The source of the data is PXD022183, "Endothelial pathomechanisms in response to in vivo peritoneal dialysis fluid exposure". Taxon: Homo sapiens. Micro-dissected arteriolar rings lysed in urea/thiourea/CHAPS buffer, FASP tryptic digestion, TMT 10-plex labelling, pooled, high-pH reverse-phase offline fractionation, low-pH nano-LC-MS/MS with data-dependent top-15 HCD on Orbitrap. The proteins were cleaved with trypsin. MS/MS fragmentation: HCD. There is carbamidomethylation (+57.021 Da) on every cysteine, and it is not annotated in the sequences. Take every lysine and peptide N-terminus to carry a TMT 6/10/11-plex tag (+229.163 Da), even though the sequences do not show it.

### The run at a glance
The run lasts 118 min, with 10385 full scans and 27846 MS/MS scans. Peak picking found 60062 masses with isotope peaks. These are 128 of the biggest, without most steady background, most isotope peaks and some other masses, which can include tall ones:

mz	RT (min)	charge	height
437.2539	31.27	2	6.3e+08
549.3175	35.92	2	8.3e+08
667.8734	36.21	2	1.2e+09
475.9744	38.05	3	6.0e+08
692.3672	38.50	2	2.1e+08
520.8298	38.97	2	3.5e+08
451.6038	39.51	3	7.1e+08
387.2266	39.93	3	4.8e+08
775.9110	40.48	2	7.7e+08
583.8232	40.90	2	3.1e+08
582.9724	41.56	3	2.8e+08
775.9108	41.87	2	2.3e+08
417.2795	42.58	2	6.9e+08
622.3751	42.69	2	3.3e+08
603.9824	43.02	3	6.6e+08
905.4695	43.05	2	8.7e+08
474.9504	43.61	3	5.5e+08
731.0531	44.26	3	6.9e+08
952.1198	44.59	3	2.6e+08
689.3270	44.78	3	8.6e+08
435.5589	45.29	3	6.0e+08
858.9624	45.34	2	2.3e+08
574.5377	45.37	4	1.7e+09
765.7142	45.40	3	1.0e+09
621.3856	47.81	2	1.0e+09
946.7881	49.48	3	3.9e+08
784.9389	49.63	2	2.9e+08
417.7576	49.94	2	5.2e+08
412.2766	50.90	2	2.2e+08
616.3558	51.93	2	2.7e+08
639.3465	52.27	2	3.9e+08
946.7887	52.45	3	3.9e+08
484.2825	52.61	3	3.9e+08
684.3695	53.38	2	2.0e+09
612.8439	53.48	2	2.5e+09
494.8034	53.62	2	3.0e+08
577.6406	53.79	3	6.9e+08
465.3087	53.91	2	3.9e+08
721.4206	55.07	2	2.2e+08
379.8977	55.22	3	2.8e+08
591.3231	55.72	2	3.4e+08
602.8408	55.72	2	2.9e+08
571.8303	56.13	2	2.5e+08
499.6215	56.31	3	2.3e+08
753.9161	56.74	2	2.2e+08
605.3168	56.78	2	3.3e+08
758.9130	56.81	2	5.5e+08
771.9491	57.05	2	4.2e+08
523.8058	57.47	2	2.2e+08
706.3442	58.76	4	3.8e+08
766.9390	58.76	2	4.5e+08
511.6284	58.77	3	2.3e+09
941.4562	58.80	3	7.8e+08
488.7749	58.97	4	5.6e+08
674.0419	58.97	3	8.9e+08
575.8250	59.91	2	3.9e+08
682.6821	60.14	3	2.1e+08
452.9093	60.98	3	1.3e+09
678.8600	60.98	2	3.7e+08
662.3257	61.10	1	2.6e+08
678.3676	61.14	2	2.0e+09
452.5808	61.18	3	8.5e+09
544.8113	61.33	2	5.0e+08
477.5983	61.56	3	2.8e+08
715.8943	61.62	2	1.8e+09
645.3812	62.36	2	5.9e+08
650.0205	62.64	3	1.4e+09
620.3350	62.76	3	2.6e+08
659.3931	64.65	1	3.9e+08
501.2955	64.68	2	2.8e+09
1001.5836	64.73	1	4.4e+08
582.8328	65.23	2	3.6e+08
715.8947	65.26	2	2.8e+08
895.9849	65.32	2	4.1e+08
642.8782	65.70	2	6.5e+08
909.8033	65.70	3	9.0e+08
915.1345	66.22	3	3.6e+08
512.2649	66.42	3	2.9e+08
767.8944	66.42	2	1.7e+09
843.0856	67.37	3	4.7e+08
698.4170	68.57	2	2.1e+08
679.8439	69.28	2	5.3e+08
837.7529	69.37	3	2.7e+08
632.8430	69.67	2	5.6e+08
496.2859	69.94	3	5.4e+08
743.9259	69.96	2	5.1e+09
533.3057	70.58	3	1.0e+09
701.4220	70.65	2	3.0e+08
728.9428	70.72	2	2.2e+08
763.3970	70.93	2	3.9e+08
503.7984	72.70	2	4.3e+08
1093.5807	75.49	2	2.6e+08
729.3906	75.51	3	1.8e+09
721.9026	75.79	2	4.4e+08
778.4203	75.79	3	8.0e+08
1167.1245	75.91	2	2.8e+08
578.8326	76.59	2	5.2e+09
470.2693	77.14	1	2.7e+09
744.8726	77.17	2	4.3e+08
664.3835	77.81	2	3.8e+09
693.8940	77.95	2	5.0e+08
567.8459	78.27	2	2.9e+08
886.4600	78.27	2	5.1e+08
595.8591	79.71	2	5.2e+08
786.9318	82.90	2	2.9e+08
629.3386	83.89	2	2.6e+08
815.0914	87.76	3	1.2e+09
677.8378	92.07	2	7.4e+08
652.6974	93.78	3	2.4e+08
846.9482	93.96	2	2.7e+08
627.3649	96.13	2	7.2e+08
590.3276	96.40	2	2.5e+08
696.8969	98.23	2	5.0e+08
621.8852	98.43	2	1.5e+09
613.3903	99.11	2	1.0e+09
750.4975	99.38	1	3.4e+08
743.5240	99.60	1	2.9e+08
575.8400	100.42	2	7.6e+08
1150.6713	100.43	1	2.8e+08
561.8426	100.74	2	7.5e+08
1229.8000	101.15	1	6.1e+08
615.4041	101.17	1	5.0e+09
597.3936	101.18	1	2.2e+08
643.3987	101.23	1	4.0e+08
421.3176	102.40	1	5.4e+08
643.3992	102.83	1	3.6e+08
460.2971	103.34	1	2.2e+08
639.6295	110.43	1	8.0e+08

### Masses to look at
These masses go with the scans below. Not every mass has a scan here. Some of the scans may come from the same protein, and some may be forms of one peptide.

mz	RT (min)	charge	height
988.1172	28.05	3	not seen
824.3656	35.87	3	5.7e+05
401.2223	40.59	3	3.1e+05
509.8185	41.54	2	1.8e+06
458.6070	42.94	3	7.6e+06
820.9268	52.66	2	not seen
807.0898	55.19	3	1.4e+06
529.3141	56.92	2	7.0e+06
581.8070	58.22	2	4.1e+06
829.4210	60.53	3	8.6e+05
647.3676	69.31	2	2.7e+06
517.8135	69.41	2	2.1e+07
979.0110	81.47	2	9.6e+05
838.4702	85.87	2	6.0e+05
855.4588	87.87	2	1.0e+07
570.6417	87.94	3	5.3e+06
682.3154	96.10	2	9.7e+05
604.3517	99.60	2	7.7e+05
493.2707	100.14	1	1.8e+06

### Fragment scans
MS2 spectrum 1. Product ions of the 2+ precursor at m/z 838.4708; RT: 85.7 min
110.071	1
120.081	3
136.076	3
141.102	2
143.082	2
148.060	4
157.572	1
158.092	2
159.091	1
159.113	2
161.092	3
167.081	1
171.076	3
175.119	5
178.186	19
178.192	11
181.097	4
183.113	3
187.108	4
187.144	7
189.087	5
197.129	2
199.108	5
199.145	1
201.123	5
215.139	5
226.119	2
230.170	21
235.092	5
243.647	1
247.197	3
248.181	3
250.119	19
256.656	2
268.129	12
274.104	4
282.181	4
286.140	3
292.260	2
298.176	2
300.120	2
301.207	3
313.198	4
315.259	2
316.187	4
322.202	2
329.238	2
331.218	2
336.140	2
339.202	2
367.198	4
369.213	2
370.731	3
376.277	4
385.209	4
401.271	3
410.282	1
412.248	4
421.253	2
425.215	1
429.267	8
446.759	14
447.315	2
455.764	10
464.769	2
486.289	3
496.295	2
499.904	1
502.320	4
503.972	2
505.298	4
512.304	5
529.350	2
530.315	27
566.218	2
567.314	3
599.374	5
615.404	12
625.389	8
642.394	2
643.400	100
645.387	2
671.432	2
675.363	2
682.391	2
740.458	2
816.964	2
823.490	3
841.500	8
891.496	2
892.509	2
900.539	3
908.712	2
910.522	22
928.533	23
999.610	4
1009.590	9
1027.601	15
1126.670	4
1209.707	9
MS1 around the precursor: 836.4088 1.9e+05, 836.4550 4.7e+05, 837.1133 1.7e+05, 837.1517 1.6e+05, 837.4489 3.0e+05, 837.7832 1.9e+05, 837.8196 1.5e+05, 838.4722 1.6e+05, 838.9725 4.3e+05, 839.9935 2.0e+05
Labelled peaks: {"148.060": "y1 +E", "235.092": "y2 +S", "336.140": "y3 +T", "301.207": "b1 +A", "429.267": "b2 +Q", "530.315": "b3 +T", "643.400": "b4 +L", "740.458": "b5 +P", "841.500": "b6 +T", "928.533": "b7 +S", "1027.601": "b8 +V", "1126.670": "b9 +V", "512.304": "b3-H2O", "625.389": "b4-H2O", "823.490": "b6-H2O", "910.522": "b7-H2O", "1009.590": "b8-H2O", "1209.707": "b10-H2O", "401.271": "a2", "502.320": "a3", "615.404": "a4", "900.539": "a7", "999.610": "a8", "159.113": "int(SV-CO)", "161.092": "int(TS-CO)", "171.076": "int(TS-H2O)", "181.097": "int(PT-H2O)", "183.113": "int(VT-H2O)", "187.108": "int(SV)", "187.144": "int(TL-CO)", "189.087": "int(TS)", "197.129": "int(TL-H2O)", "199.108": "int(PT)", "199.145": "int(VV)", "201.123": "int(VT)", "215.139": "int(TL)", "268.129": "int(PTS-H2O)", "286.140": "int(PTS)", "298.176": "int(TIT-H2O)", "316.187": "int(TIT)", "385.209": "int(PTSV)", "230.170": "intact tag"}
Candidate: AQTLPTSVVTITSE (secure, 99%)
Source protein: Spectrin beta chain, non-erythrocytic 1 (SPTBN1, Q01082)

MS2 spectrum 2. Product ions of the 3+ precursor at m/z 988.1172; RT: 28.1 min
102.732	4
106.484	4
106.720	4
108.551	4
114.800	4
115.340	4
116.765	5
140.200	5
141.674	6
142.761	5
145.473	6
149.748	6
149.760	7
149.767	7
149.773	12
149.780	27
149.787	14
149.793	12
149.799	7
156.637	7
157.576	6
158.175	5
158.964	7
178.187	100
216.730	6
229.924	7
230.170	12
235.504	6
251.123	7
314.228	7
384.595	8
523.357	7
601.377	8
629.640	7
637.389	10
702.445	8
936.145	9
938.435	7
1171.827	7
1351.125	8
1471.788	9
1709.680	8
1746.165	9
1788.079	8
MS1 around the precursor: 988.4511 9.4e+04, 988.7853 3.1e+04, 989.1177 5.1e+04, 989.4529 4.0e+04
Labelled peaks: none made
Candidate: no reliable match

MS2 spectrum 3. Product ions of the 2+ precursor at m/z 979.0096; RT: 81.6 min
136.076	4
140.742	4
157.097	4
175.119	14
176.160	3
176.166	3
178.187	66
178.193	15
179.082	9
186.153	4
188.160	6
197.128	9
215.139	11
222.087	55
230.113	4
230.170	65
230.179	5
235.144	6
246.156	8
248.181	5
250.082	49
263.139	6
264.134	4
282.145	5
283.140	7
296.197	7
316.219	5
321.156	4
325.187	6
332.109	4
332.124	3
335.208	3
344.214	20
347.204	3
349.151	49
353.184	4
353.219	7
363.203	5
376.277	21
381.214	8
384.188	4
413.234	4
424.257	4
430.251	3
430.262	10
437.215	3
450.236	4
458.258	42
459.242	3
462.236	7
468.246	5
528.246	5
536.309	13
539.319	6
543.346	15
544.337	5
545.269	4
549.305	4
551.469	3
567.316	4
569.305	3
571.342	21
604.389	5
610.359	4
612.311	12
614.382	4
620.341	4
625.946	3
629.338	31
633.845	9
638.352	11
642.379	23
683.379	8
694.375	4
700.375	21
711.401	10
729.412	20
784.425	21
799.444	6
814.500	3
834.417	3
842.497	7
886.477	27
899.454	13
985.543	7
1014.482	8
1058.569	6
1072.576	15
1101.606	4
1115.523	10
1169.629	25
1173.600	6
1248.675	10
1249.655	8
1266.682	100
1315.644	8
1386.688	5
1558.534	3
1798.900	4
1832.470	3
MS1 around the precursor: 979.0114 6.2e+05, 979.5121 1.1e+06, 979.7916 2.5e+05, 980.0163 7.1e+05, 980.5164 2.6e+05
Labelled peaks: {"376.277": "y1 +K", "536.309": "y2 +C", "683.379": "y3 +F", "784.425": "y4 +T", "899.454": "y5 +D", "1014.482": "y6 +D", "1115.523": "y7 +T", "1315.644": "y9 +SI", "1386.688": "y10 +A", "344.214": "b1 +N", "458.258": "b2 +N", "571.342": "b3 +I", "642.379": "b4 +A", "729.412": "b5 +S", "842.497": "b6 +I", "1058.569": "b8 +TD", "1173.600": "b9 +D", "711.401": "b5-H2O", "316.219": "a1", "430.262": "a2", "543.346": "a3", "614.382": "a4", "814.500": "a6", "332.109": "int(TDD)", "230.170": "intact tag"}
Candidate: NNIASITDDTFCK (secure, 99%)
Source protein: Mimecan (OGN, P20774)

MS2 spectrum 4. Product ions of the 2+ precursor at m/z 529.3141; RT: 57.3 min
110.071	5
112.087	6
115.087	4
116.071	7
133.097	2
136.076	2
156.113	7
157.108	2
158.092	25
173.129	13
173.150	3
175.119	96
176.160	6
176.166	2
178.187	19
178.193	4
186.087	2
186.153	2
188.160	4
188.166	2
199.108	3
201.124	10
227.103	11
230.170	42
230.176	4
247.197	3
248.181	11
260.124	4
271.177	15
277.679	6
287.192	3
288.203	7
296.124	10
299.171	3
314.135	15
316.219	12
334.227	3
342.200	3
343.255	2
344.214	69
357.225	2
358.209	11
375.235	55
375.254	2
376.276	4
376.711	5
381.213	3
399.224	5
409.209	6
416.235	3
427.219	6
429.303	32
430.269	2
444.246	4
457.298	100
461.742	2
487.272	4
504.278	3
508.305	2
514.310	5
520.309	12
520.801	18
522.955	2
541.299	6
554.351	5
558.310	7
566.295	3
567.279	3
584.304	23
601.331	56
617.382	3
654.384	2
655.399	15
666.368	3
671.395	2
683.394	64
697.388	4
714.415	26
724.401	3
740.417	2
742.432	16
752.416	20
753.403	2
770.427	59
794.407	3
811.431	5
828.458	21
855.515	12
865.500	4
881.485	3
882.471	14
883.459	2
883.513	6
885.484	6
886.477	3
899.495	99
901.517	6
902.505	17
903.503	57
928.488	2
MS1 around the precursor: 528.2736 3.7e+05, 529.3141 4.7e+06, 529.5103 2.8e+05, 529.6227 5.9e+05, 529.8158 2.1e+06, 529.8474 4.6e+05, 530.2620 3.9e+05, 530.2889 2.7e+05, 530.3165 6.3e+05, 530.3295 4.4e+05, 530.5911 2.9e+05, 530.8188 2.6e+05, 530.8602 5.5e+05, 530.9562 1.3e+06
Labelled peaks: {"175.119": "y1 +R", "288.203": "y2 +L", "375.235": "y3 +S", "504.278": "y4 +E", "601.331": "y5 +P", "714.415": "y6 +L", "344.214": "b1 +N", "457.298": "b2 +L", "554.351": "b3 +P", "683.394": "b4 +E", "770.427": "b5 +S", "883.513": "b6 +L", "157.108": "y1-H2O", "158.092": "y1-NH3", "271.177": "y2-NH3", "357.225": "y3-H2O", "358.209": "y3-NH3", "584.304": "y5-NH3", "697.388": "y6-NH3", "666.368": "b4-NH3", "752.416": "b5-H2O", "753.403": "b5-NH3", "865.500": "b6-H2O", "316.219": "a1", "429.303": "a2", "655.399": "a4", "742.432": "a5", "855.515": "a6", "520.309": "prec-H2O++", "520.801": "prec-NH3++", "173.129": "int(SL-CO)", "199.108": "int(PE-CO)", "201.124": "int(SL)", "227.103": "int(PE)", "296.124": "int(PES-H2O)", "314.135": "int(PES)", "427.219": "int(LPES)", "112.087": "Imm-R-NH3", "230.170": "intact tag"}
Candidate: NLPESLR (secure, 98%)
Source protein: Mimecan (OGN, P20774) (or a close relative)

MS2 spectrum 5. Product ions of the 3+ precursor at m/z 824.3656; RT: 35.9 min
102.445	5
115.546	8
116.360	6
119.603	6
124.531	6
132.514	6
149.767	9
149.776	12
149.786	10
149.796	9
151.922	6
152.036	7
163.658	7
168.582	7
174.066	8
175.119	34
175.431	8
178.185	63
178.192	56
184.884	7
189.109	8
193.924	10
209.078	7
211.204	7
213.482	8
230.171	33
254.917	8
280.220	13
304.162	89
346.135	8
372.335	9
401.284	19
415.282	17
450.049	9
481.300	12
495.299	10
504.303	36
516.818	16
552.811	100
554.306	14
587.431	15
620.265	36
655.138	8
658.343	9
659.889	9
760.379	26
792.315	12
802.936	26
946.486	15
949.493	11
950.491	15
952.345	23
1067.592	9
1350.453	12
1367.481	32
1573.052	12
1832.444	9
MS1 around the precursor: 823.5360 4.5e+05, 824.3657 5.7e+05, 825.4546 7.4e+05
Labelled peaks: {"175.119": "y1 +R", "304.162": "y2 +E", "620.265": "y5 +NSD", "792.315": "y7 +GD", "952.345": "y8 +C", "1367.481": "y12", "587.431": "b1 +K", "415.282": "b3++ +LE", "495.299": "b4++ +C", "552.811": "b5++ +N(deam)", "760.379": "b9++", "1350.453": "y12-NH3", "230.171": "intact tag"}
Candidate: KLECN(deam)GENDCGDNSDER (probable, 90%)
Source protein: Complement component C6 (C6, P13671)

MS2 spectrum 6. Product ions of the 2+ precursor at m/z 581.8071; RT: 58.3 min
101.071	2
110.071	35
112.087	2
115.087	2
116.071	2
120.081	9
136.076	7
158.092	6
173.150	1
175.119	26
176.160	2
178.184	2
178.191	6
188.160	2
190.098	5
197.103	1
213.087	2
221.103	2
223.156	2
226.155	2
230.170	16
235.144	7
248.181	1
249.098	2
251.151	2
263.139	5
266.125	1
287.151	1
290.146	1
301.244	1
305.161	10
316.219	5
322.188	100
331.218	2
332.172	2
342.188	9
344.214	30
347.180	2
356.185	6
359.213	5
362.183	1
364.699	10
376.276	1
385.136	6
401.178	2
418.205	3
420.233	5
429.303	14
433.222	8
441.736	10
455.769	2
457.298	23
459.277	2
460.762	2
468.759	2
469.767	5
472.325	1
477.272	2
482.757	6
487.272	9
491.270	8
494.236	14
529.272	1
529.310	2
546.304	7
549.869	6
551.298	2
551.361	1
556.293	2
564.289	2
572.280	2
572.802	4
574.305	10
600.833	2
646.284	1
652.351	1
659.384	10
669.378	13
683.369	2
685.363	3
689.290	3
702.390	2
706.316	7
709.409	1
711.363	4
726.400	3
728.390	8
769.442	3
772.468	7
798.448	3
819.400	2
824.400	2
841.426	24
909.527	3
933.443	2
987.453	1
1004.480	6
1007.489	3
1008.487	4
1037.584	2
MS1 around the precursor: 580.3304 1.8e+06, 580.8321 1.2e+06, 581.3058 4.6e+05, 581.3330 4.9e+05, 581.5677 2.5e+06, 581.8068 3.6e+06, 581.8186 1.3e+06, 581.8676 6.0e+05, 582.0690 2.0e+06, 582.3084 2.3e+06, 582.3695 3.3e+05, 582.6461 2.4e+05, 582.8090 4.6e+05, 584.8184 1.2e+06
Labelled peaks: {"175.119": "y1 +R", "322.188": "y2 +F", "494.236": "y4 +GD", "706.316": "y6 +PN(deam)", "819.400": "y7 +L", "344.214": "b1 +N", "457.298": "b2 +L", "669.378": "b4 +PN(deam)", "726.400": "b5 +G", "841.426": "b6 +D", "158.092": "y1-NH3", "305.161": "y2-NH3", "689.290": "y6-NH3", "652.351": "b4-NH3", "824.400": "b6-NH3", "316.219": "a1", "429.303": "a2", "572.802": "prec-H2O++", "213.087": "int(PN(deam))", "385.136": "int(PN(deam)GD)", "112.087": "Imm-R-NH3", "120.081": "Imm-F", "230.170": "intact tag"}
Candidate: NLPN(deam)GDFR (secure, 99%)
Source protein: Complement C1r subcomponent (C1R, P00736)

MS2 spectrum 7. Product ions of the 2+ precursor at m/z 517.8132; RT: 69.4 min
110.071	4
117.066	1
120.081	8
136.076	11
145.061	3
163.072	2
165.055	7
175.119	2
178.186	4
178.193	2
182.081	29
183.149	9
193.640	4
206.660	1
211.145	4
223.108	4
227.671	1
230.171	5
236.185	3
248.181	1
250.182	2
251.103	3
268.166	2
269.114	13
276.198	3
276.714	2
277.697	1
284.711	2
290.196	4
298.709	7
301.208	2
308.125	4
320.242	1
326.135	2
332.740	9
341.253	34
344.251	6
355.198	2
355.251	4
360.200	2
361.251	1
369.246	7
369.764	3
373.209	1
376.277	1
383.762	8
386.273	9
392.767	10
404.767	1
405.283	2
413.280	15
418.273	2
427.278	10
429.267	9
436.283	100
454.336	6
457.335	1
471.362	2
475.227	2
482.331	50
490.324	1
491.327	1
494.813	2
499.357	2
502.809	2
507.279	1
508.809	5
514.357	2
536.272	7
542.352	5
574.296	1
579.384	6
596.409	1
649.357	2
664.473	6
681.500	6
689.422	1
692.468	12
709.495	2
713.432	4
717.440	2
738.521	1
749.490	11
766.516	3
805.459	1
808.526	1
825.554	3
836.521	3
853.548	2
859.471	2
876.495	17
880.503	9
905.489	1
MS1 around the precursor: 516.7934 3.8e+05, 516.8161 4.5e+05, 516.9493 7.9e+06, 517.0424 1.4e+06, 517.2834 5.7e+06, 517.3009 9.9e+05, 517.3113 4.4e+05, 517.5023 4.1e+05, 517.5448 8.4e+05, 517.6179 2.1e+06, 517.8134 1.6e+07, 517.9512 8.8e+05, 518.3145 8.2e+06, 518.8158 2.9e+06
Labelled peaks: {"182.081": "y1 +Y", "269.114": "y2 +S", "326.135": "y3 +G", "536.272": "y5 +PI", "649.357": "y6 +L", "386.273": "b1 +R", "499.357": "b2 +L", "596.409": "b3 +P", "709.495": "b4 +I", "355.251": "b4++", "766.516": "b5 +G", "383.762": "b5++", "853.548": "b6 +S", "427.278": "b6++", "251.103": "y2-H2O", "308.125": "y3-H2O", "482.331": "b2-NH3", "579.384": "b3-NH3", "692.468": "b4-NH3", "749.490": "b5-NH3", "836.521": "b6-NH3", "418.273": "b6-H2O++", "471.362": "a2", "681.500": "a4", "738.521": "a5", "825.554": "a6", "508.809": "prec-H2O++", "268.166": "int(PIG)", "355.198": "int(PIGS)", "136.076": "Imm-Y", "230.171": "intact tag"}
Candidate: RLPIGSY (secure, 99%)
Source protein: Mimecan (OGN, P20774)

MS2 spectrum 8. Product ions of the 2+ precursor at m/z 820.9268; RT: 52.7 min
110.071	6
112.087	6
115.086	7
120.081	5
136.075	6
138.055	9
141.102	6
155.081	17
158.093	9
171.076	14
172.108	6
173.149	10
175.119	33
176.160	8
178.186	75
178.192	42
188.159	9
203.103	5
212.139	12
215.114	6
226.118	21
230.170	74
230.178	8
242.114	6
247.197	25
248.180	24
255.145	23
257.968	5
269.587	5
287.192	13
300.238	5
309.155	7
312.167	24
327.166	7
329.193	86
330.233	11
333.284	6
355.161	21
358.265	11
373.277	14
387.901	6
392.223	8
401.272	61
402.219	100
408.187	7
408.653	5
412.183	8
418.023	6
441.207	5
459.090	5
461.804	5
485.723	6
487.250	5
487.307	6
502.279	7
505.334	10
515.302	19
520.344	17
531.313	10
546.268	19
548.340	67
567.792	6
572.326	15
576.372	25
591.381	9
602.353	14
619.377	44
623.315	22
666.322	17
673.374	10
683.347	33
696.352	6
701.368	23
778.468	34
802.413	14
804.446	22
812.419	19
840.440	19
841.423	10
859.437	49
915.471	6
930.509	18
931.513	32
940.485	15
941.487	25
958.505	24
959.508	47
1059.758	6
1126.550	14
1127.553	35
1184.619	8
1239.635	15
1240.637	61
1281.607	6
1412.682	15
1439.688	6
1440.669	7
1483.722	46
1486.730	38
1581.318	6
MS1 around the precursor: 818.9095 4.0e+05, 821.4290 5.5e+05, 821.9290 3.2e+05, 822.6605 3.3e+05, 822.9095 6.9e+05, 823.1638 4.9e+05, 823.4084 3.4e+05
Labelled peaks: {"175.119": "y1 +R", "329.193": "y3 +GP", "683.347": "y7", "940.485": "y10 +TGV", "1126.550": "y12 +GE", "1239.635": "y13 +I", "287.192": "b1 +G", "402.219": "b2 +D", "515.302": "b3 +I", "572.326": "b4 +G", "701.368": "b5 +E", "802.413": "b6 +T", "859.437": "b7 +G", "958.505": "b8 +V", "158.093": "y1-NH3", "255.145": "y2-NH3", "312.167": "y3-NH3", "441.207": "y4-NH3", "666.322": "y7-NH3", "841.423": "b7-H2O", "487.307": "a3", "673.374": "a5", "930.509": "a8", "812.419": "prec-NH3++", "226.118": "int(PGA)", "355.161": "int(PGAE)", "412.183": "int(PGAEG)", "112.087": "Imm-R-NH3", "230.170": "intact tag"}
Candidate: GDIGETGVPGAEGPR (secure, 99%)
Source protein: Adiponectin (ADIPOQ, Q15848)

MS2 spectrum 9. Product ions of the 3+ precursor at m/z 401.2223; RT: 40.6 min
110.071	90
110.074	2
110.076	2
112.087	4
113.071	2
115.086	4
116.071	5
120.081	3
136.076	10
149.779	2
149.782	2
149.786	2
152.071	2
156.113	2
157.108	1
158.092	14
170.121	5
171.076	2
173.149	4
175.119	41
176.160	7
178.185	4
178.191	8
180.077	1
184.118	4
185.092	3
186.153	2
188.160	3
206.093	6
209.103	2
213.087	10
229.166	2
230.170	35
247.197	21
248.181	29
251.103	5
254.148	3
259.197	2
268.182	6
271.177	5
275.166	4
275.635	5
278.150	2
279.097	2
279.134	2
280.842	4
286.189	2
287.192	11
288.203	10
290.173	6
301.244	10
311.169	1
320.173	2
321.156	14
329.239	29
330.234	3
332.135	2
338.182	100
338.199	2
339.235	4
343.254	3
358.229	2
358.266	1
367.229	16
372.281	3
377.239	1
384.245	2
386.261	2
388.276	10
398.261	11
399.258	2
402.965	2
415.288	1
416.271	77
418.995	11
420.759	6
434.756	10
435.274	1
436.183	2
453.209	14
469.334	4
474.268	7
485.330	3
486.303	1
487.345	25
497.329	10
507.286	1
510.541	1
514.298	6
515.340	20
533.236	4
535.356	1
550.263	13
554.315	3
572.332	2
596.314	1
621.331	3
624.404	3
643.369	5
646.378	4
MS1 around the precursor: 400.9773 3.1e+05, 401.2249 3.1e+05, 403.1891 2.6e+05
Labelled peaks: {"175.119": "y1 +R", "338.182": "y2 +Y", "453.209": "y3 +D", "550.263": "y4 +P", "275.635": "y4++", "329.239": "b1 +V", "416.271": "b2 +S", "515.340": "b3 +V", "157.108": "y1-H2O", "158.092": "y1-NH3", "320.173": "y2-H2O", "321.156": "y2-NH3", "436.183": "y3-NH3", "533.236": "y4-NH3", "398.261": "b2-H2O", "497.329": "b3-H2O", "301.244": "a1", "388.276": "a2", "487.345": "a3", "185.092": "int(PD-CO)", "213.087": "int(PD)", "251.103": "int(DY-CO)", "279.097": "int(DY)", "110.071": "Imm-H", "112.087": "Imm-R-NH3", "136.076": "Imm-Y", "230.170": "intact tag"}
Candidate: VSVHPDYR (secure, 99%)
Source protein: Complement C1r subcomponent (C1R, P00736)

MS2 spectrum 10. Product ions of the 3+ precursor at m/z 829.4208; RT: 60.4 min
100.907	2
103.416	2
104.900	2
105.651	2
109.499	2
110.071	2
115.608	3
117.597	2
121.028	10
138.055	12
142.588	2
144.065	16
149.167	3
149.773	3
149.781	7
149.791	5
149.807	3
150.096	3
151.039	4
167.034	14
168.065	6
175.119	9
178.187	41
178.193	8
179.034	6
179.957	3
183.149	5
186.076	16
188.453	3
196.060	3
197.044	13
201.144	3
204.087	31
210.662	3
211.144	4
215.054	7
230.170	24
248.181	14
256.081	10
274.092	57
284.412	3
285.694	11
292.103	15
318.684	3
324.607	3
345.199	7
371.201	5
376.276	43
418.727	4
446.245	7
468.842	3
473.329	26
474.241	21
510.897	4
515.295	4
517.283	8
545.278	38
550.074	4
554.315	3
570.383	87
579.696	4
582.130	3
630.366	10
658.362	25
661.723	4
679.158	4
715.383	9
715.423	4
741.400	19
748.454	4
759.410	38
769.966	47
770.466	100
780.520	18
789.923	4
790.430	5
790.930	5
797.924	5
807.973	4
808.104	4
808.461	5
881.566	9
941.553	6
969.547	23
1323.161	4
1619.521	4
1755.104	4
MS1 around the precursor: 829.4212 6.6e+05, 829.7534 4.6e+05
Labelled peaks: {"376.276": "y1 +K", "473.329": "y2 +P", "570.383": "y3 +P", "285.694": "y3++", "780.520": "y5 +PL", "881.566": "y6 +T", "345.199": "b1 +D", "474.241": "b2 +E", "545.278": "b3 +A", "658.362": "b4 +I", "759.410": "b5 +T", "969.547": "b7 +PL", "741.400": "b5-H2O", "446.245": "a2", "517.283": "a3", "630.366": "a4", "941.553": "a7", "138.055": "ox HexNAc fragment", "144.065": "ox HexNAc fragment", "168.065": "ox HexNAc-2H2O", "186.076": "ox HexNAc-H2O", "204.087": "ox HexNAc", "274.092": "ox NeuAc-H2O", "292.103": "ox NeuAc", "769.966": "Y0++", "183.149": "int(PL-CO)", "211.144": "int(PL)", "230.170": "intact tag"}
Candidate: DEAIT(O-HexNAc1Hex1NeuAc2)PLPPK (probable, 90%)
Source protein: Mimecan (OGN, P20774)

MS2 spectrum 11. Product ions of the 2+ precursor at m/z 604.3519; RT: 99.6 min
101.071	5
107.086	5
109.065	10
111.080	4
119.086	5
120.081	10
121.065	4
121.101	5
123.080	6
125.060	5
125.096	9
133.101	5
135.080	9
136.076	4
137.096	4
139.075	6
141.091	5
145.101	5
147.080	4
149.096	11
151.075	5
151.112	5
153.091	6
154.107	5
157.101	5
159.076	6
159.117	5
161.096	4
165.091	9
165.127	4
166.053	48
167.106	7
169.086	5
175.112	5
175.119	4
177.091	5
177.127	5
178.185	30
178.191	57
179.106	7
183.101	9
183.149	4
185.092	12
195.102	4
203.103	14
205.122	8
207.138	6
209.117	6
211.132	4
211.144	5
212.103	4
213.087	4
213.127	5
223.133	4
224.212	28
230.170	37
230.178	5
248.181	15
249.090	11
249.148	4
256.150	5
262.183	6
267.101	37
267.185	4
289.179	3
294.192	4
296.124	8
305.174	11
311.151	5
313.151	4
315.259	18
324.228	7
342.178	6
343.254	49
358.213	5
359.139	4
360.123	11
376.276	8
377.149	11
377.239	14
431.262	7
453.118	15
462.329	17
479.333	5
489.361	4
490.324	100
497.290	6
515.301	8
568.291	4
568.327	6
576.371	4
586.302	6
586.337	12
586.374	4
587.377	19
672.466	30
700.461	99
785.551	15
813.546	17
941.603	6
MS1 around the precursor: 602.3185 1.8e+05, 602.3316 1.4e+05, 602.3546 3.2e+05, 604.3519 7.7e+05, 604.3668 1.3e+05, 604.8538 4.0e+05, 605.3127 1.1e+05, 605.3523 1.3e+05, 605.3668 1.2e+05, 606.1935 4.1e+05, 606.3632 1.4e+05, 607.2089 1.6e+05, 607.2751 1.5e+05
Labelled peaks: {"166.053": "y1 +M(ox)", "267.101": "y2 +T", "343.254": "b1 +L", "490.324": "b2 +F", "587.377": "b3 +P", "700.461": "b4 +L", "813.546": "b5 +I", "941.603": "b6 +Q", "203.103": "y2-CH4SO", "249.090": "y2-H2O", "377.149": "y3-H2O", "315.259": "a1", "462.329": "a2", "672.466": "a4", "785.551": "a5", "324.228": "int(PLI)", "358.213": "int(FPL)", "101.071": "Imm-Q", "120.081": "Imm-F", "230.170": "intact tag"}
Candidate: LFPLIQTM(ox) (secure, 99%)
Source protein: Polyadenylate-binding protein 4 (PABPC4, Q13310)

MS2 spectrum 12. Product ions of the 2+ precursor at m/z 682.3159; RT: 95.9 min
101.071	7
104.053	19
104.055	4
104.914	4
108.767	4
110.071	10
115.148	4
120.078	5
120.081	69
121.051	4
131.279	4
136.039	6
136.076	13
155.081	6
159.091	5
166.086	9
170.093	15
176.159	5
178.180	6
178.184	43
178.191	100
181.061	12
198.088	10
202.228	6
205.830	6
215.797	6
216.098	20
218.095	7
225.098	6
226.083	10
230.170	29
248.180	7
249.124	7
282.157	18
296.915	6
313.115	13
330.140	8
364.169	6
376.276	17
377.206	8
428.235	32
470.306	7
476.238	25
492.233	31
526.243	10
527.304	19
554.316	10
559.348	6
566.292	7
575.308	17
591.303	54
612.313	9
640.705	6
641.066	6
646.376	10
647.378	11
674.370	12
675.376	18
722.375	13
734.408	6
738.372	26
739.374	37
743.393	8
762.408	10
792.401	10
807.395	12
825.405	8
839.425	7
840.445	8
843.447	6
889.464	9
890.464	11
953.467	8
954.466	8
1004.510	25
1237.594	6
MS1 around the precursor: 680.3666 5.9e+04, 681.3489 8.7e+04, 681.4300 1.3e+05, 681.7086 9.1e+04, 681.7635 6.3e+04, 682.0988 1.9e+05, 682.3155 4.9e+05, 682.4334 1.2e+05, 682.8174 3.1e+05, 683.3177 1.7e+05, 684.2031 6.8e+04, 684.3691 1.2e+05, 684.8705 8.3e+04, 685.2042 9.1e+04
Labelled peaks: {"166.086": "y1 +F", "377.206": "b1 +M(ox)", "492.233": "b2 +D", "591.303": "b3 +V", "738.372": "b4 +F", "825.405": "b5 +S", "953.467": "b6 +Q", "428.235": "b2-CH4SO", "527.304": "b3-CH4SO", "674.370": "b4-CH4SO", "807.395": "b5-H2O", "889.464": "b6-CH4SO", "330.140": "int(SQN)", "101.071": "Imm-Q", "104.053": "Imm-M", "120.081": "Imm-F", "230.170": "intact tag", "954.466": "b6 isotope"}
Candidate: M(ox)DVFSQNMF (secure, 99%)
Source protein: Complement C1r subcomponent (C1R, P00736)

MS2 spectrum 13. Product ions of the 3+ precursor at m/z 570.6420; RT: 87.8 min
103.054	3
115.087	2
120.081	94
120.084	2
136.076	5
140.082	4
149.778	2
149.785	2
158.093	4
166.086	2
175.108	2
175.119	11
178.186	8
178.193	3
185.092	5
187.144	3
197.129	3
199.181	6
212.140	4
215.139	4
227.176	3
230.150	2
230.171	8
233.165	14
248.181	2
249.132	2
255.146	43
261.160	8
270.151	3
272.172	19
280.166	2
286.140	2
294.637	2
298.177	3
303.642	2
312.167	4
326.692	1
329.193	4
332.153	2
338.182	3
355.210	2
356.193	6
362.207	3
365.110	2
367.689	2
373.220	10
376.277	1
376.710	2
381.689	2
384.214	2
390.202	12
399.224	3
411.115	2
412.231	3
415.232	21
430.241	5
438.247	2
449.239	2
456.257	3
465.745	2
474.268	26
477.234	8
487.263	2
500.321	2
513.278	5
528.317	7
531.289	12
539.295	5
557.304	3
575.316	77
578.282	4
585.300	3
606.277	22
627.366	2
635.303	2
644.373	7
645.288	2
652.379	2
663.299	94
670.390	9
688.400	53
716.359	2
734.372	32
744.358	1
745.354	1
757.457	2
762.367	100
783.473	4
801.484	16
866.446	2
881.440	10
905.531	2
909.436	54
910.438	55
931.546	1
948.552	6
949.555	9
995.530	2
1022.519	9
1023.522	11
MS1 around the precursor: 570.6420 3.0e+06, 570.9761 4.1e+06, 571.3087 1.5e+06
Labelled peaks: {"175.119": "y1 +R", "272.172": "y2 +P", "373.220": "y3 +T", "474.268": "y4 +T", "575.316": "y5 +T", "688.400": "y6 +L", "801.484": "y7 +L", "948.552": "y8 +F", "390.202": "b1 +C", "477.234": "b2 +S", "606.277": "b3 +E", "663.299": "b4 +G", "762.367": "b5 +V", "909.436": "b6 +F", "1022.519": "b7 +L", "158.093": "y1-NH3", "255.146": "y2-NH3", "355.210": "y3-H2O", "356.193": "y3-NH3", "456.257": "y4-H2O", "557.304": "y5-H2O", "670.390": "y6-H2O", "783.473": "y7-H2O", "645.288": "b4-H2O", "744.358": "b5-H2O", "362.207": "a1", "449.239": "a2", "578.282": "a3", "635.303": "a4", "734.372": "a5", "881.440": "a6", "187.144": "int(LT-CO)", "197.129": "int(LT-H2O)", "199.181": "int(LL-CO)", "215.139": "int(LT)", "227.176": "int(LL)", "233.165": "int(FL-CO)", "261.160": "int(FL)", "286.140": "int(EGV)", "120.081": "Imm-F", "230.171": "intact tag", "910.438": "b6 isotope", "1023.522": "b7 isotope"}
Candidate: CSEGVFLLTTTPR (secure, 99%)
Source protein: Splicing factor, proline- and glutamine-rich (SFPQ, P23246)

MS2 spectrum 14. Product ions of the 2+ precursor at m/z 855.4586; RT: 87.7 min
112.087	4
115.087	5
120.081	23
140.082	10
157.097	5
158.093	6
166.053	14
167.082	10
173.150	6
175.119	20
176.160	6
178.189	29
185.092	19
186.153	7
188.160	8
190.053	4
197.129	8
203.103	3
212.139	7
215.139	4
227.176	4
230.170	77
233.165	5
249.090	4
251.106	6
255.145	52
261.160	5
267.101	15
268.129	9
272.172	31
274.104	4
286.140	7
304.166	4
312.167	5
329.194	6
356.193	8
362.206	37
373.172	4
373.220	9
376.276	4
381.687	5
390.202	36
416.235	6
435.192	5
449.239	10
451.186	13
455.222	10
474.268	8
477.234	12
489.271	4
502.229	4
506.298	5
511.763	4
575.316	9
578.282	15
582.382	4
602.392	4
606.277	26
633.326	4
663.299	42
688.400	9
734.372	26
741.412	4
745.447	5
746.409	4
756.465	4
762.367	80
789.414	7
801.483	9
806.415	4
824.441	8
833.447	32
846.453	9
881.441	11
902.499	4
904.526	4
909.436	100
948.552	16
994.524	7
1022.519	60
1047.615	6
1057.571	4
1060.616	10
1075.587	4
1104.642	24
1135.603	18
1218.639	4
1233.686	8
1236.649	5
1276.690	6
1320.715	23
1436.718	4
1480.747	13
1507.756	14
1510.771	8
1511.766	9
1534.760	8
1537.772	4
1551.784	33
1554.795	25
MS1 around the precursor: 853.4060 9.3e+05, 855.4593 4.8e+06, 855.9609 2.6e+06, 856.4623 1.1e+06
Same neutral mass as scan 13, in a different charge state and at about the same time. Shared peaks include that scan's y1, y2, y3, y4, y5, y6, y7 and y8.
Labelled peaks: {"175.119": "y1 +R", "272.172": "y2 +P", "373.220": "y3 +T", "474.268": "y4 +T", "575.316": "y5 +T", "688.400": "y6 +L", "801.483": "y7 +L", "948.552": "y8 +F", "1047.615": "y9 +V", "1104.642": "y10 +G", "1233.686": "y11 +E", "1320.715": "y12 +S", "390.202": "b1 +C", "477.234": "b2 +S", "606.277": "b3 +E", "663.299": "b4 +G", "762.367": "b5 +V", "909.436": "b6 +F", "1022.519": "b7 +L", "1135.603": "b8 +L", "1236.649": "b9 +T", "158.093": "y1-NH3", "255.145": "y2-NH3", "356.193": "y3-NH3", "1218.639": "b9-H2O", "362.206": "a1", "449.239": "a2", "578.282": "a3", "734.372": "a5", "881.441": "a6", "994.524": "a7", "846.453": "prec-H2O++", "157.097": "int(GV)", "185.092": "int(TT-H2O)", "197.129": "int(LT-H2O)", "203.103": "int(TT)", "215.139": "int(LT)", "227.176": "int(LL)", "233.165": "int(FL-CO)", "261.160": "int(FL)", "268.129": "int(EGV-H2O)", "274.104": "int(SEG)", "286.140": "int(EGV)", "304.166": "int(GVF)", "373.172": "int(SEGV)", "112.087": "Imm-R-NH3", "120.081": "Imm-F", "230.170": "intact tag"}
Candidate: CSEGVFLLTTTPR (secure, 99%)
Source protein: Splicing factor, proline- and glutamine-rich (SFPQ, P23246)

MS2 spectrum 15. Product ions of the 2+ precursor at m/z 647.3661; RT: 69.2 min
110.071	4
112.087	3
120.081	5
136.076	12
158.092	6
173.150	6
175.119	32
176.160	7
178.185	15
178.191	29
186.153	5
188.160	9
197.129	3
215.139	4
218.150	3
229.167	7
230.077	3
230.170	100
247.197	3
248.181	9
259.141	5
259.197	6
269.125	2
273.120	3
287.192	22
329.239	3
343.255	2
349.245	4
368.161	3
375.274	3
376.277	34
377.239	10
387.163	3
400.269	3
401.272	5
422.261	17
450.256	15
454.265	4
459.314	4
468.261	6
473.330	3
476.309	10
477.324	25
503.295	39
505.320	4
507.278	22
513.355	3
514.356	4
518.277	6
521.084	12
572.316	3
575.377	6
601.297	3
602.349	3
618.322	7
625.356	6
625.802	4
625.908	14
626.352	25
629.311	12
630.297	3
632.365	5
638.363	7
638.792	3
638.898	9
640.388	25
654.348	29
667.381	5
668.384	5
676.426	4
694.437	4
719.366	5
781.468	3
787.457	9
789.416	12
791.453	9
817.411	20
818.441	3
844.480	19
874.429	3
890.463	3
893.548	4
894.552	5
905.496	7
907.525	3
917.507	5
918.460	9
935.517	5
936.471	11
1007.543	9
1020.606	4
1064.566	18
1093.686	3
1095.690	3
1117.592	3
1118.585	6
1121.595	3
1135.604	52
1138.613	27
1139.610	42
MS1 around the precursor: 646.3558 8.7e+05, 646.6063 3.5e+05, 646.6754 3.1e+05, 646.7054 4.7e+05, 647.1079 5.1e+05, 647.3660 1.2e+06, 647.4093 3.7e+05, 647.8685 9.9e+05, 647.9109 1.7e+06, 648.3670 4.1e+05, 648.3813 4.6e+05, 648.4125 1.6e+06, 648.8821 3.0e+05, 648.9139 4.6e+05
Labelled peaks: {"376.277": "y1 +K", "477.324": "y2 +T", "640.388": "y3 +Y", "787.457": "y4 +F", "844.480": "y5 +G", "1007.543": "y6 +Y", "287.192": "b1 +G", "450.256": "b2 +Y", "507.278": "b3 +G", "654.348": "b4 +F", "817.411": "b5 +Y", "918.460": "b6 +T", "459.314": "y2-H2O", "259.197": "a1", "422.261": "a2", "626.352": "a4", "789.416": "a5", "890.463": "a6", "638.363": "prec-H2O++", "368.161": "int(YGF)", "120.081": "Imm-F", "136.076": "Imm-Y", "230.170": "intact tag"}
Candidate: GYGFYTK (secure, 99%)
Source protein: Complement C1r subcomponent (C1R, P00736)

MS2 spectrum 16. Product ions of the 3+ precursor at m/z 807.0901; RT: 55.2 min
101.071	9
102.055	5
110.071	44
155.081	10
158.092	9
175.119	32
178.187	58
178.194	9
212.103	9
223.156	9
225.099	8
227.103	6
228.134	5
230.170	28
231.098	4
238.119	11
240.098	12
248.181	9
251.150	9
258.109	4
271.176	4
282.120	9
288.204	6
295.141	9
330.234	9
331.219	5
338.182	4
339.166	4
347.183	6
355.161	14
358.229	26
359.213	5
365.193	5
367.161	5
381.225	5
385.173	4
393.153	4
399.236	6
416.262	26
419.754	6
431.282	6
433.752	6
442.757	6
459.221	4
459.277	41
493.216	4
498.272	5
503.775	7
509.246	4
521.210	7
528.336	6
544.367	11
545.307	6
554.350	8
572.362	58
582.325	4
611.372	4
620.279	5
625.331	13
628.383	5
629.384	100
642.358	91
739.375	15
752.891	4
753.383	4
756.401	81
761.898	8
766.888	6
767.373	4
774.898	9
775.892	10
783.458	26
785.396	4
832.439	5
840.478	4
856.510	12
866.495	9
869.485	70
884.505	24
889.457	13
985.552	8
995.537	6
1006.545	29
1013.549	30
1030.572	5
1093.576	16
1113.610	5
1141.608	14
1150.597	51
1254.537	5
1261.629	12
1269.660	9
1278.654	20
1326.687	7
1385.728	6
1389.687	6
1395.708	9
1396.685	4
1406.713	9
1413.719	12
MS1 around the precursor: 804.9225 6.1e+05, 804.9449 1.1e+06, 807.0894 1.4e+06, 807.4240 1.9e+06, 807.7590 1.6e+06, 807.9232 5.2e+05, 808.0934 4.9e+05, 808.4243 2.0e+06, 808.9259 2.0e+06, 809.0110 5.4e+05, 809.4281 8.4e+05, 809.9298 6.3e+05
Labelled peaks: {"175.119": "y1 +R", "288.204": "y2 +L", "416.262": "y3 +Q", "545.307": "y4 +E", "642.358": "y5 +P", "756.401": "y6 +N", "869.485": "y7 +L", "1006.545": "y8 +H", "503.775": "y8++", "1093.576": "y9 +S", "1150.597": "y10 +G", "1278.654": "y11 +Q", "1406.713": "y12 +Q", "358.229": "b1 +Q", "459.277": "b2 +T", "572.362": "b3 +L", "629.384": "b4 +G", "783.458": "b6 +PG", "884.505": "b7 +T", "1013.549": "b8 +E", "1141.608": "b9 +Q", "1269.660": "b10 +Q", "1326.687": "b11 +G", "1413.719": "b12 +S", "775.892": "b13++ +H", "832.439": "b14++ +L", "889.457": "b15++ +N", "158.092": "y1-NH3", "271.176": "y2-NH3", "399.236": "y3-NH3", "625.331": "y5-NH3", "739.375": "y6-NH3", "1261.629": "y11-NH3", "1389.687": "y12-NH3", "554.350": "b3-H2O", "611.372": "b4-H2O", "866.495": "b7-H2O", "995.537": "b8-H2O", "1395.708": "b12-H2O", "1396.685": "b12-NH3", "766.888": "b13-H2O++", "767.373": "b13-NH3++", "330.234": "a1", "431.282": "a2", "544.367": "a3", "856.510": "a7", "985.552": "a8", "1113.610": "a9", "1385.728": "a12", "155.081": "int(GP)", "212.103": "int(NP)", "223.156": "int(HL-CO)", "225.099": "int(SH)", "227.103": "int(PE)", "228.134": "int(LN)", "231.098": "int(TE)", "240.098": "int(EQ-H2O)", "251.150": "int(HL)", "258.109": "int(EQ)", "282.120": "int(GSH)", "338.182": "int(SHL)", "355.161": "int(PEQ)", "365.193": "int(HLN)", "385.173": "int(PGTE)", "101.071": "Imm-Q", "102.055": "Imm-E", "110.071": "Imm-H", "230.170": "intact tag"}
Candidate: QTLGPGTEQQGSHLNPEQLR (secure, 99%)
Source protein: Alanine--tRNA ligase, mitochondrial (AARS2, Q5JTZ9)

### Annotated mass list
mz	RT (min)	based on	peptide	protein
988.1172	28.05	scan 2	unknown	-
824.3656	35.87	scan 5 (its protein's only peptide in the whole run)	KLECN(deam)GENDCGDNSDER	C6 (rests on one peptide)
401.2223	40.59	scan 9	VSVHPDYR	C1R
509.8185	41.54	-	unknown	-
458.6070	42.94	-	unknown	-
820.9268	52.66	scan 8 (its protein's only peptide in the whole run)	GDIGETGVPGAEGPR	ADIPOQ (rests on one peptide)
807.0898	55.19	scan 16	QTLGPGTEQQGSHLNPEQLR	AARS2
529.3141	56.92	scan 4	NLPESLR	OGN (or a close relative)
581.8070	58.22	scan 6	NLPN(deam)GDFR	C1R
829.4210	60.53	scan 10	DEAIT(O-HexNAc1Hex1NeuAc2)PLPPK	OGN
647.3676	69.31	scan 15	GYGFYTK	C1R
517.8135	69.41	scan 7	RLPIGSY	OGN
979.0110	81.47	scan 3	NNIASITDDTFCK	OGN
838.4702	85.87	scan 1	AQTLPTSVVTITSE	SPTBN1
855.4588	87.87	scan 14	CSEGVFLLTTTPR	SFPQ
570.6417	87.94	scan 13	CSEGVFLLTTTPR	SFPQ
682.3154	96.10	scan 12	M(ox)DVFSQNMF	C1R
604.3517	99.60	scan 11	LFPLIQTM(ox)	PABPC4
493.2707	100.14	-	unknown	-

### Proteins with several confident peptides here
- Scans 3, 4, 7 and 10: 4 peptides of Mimecan (OGN, P20774). These scans cover residues 76-85, 231-237, 244-256 and 291-297 of its 298 residues. 1 of the peptides could also come from a close relative.
- Scans 6, 9, 12 and 15: 4 peptides of Complement C1r subcomponent (C1R, P00736). These scans cover residues 381-388, 540-547, 630-638 and 683-689 of its 705 residues.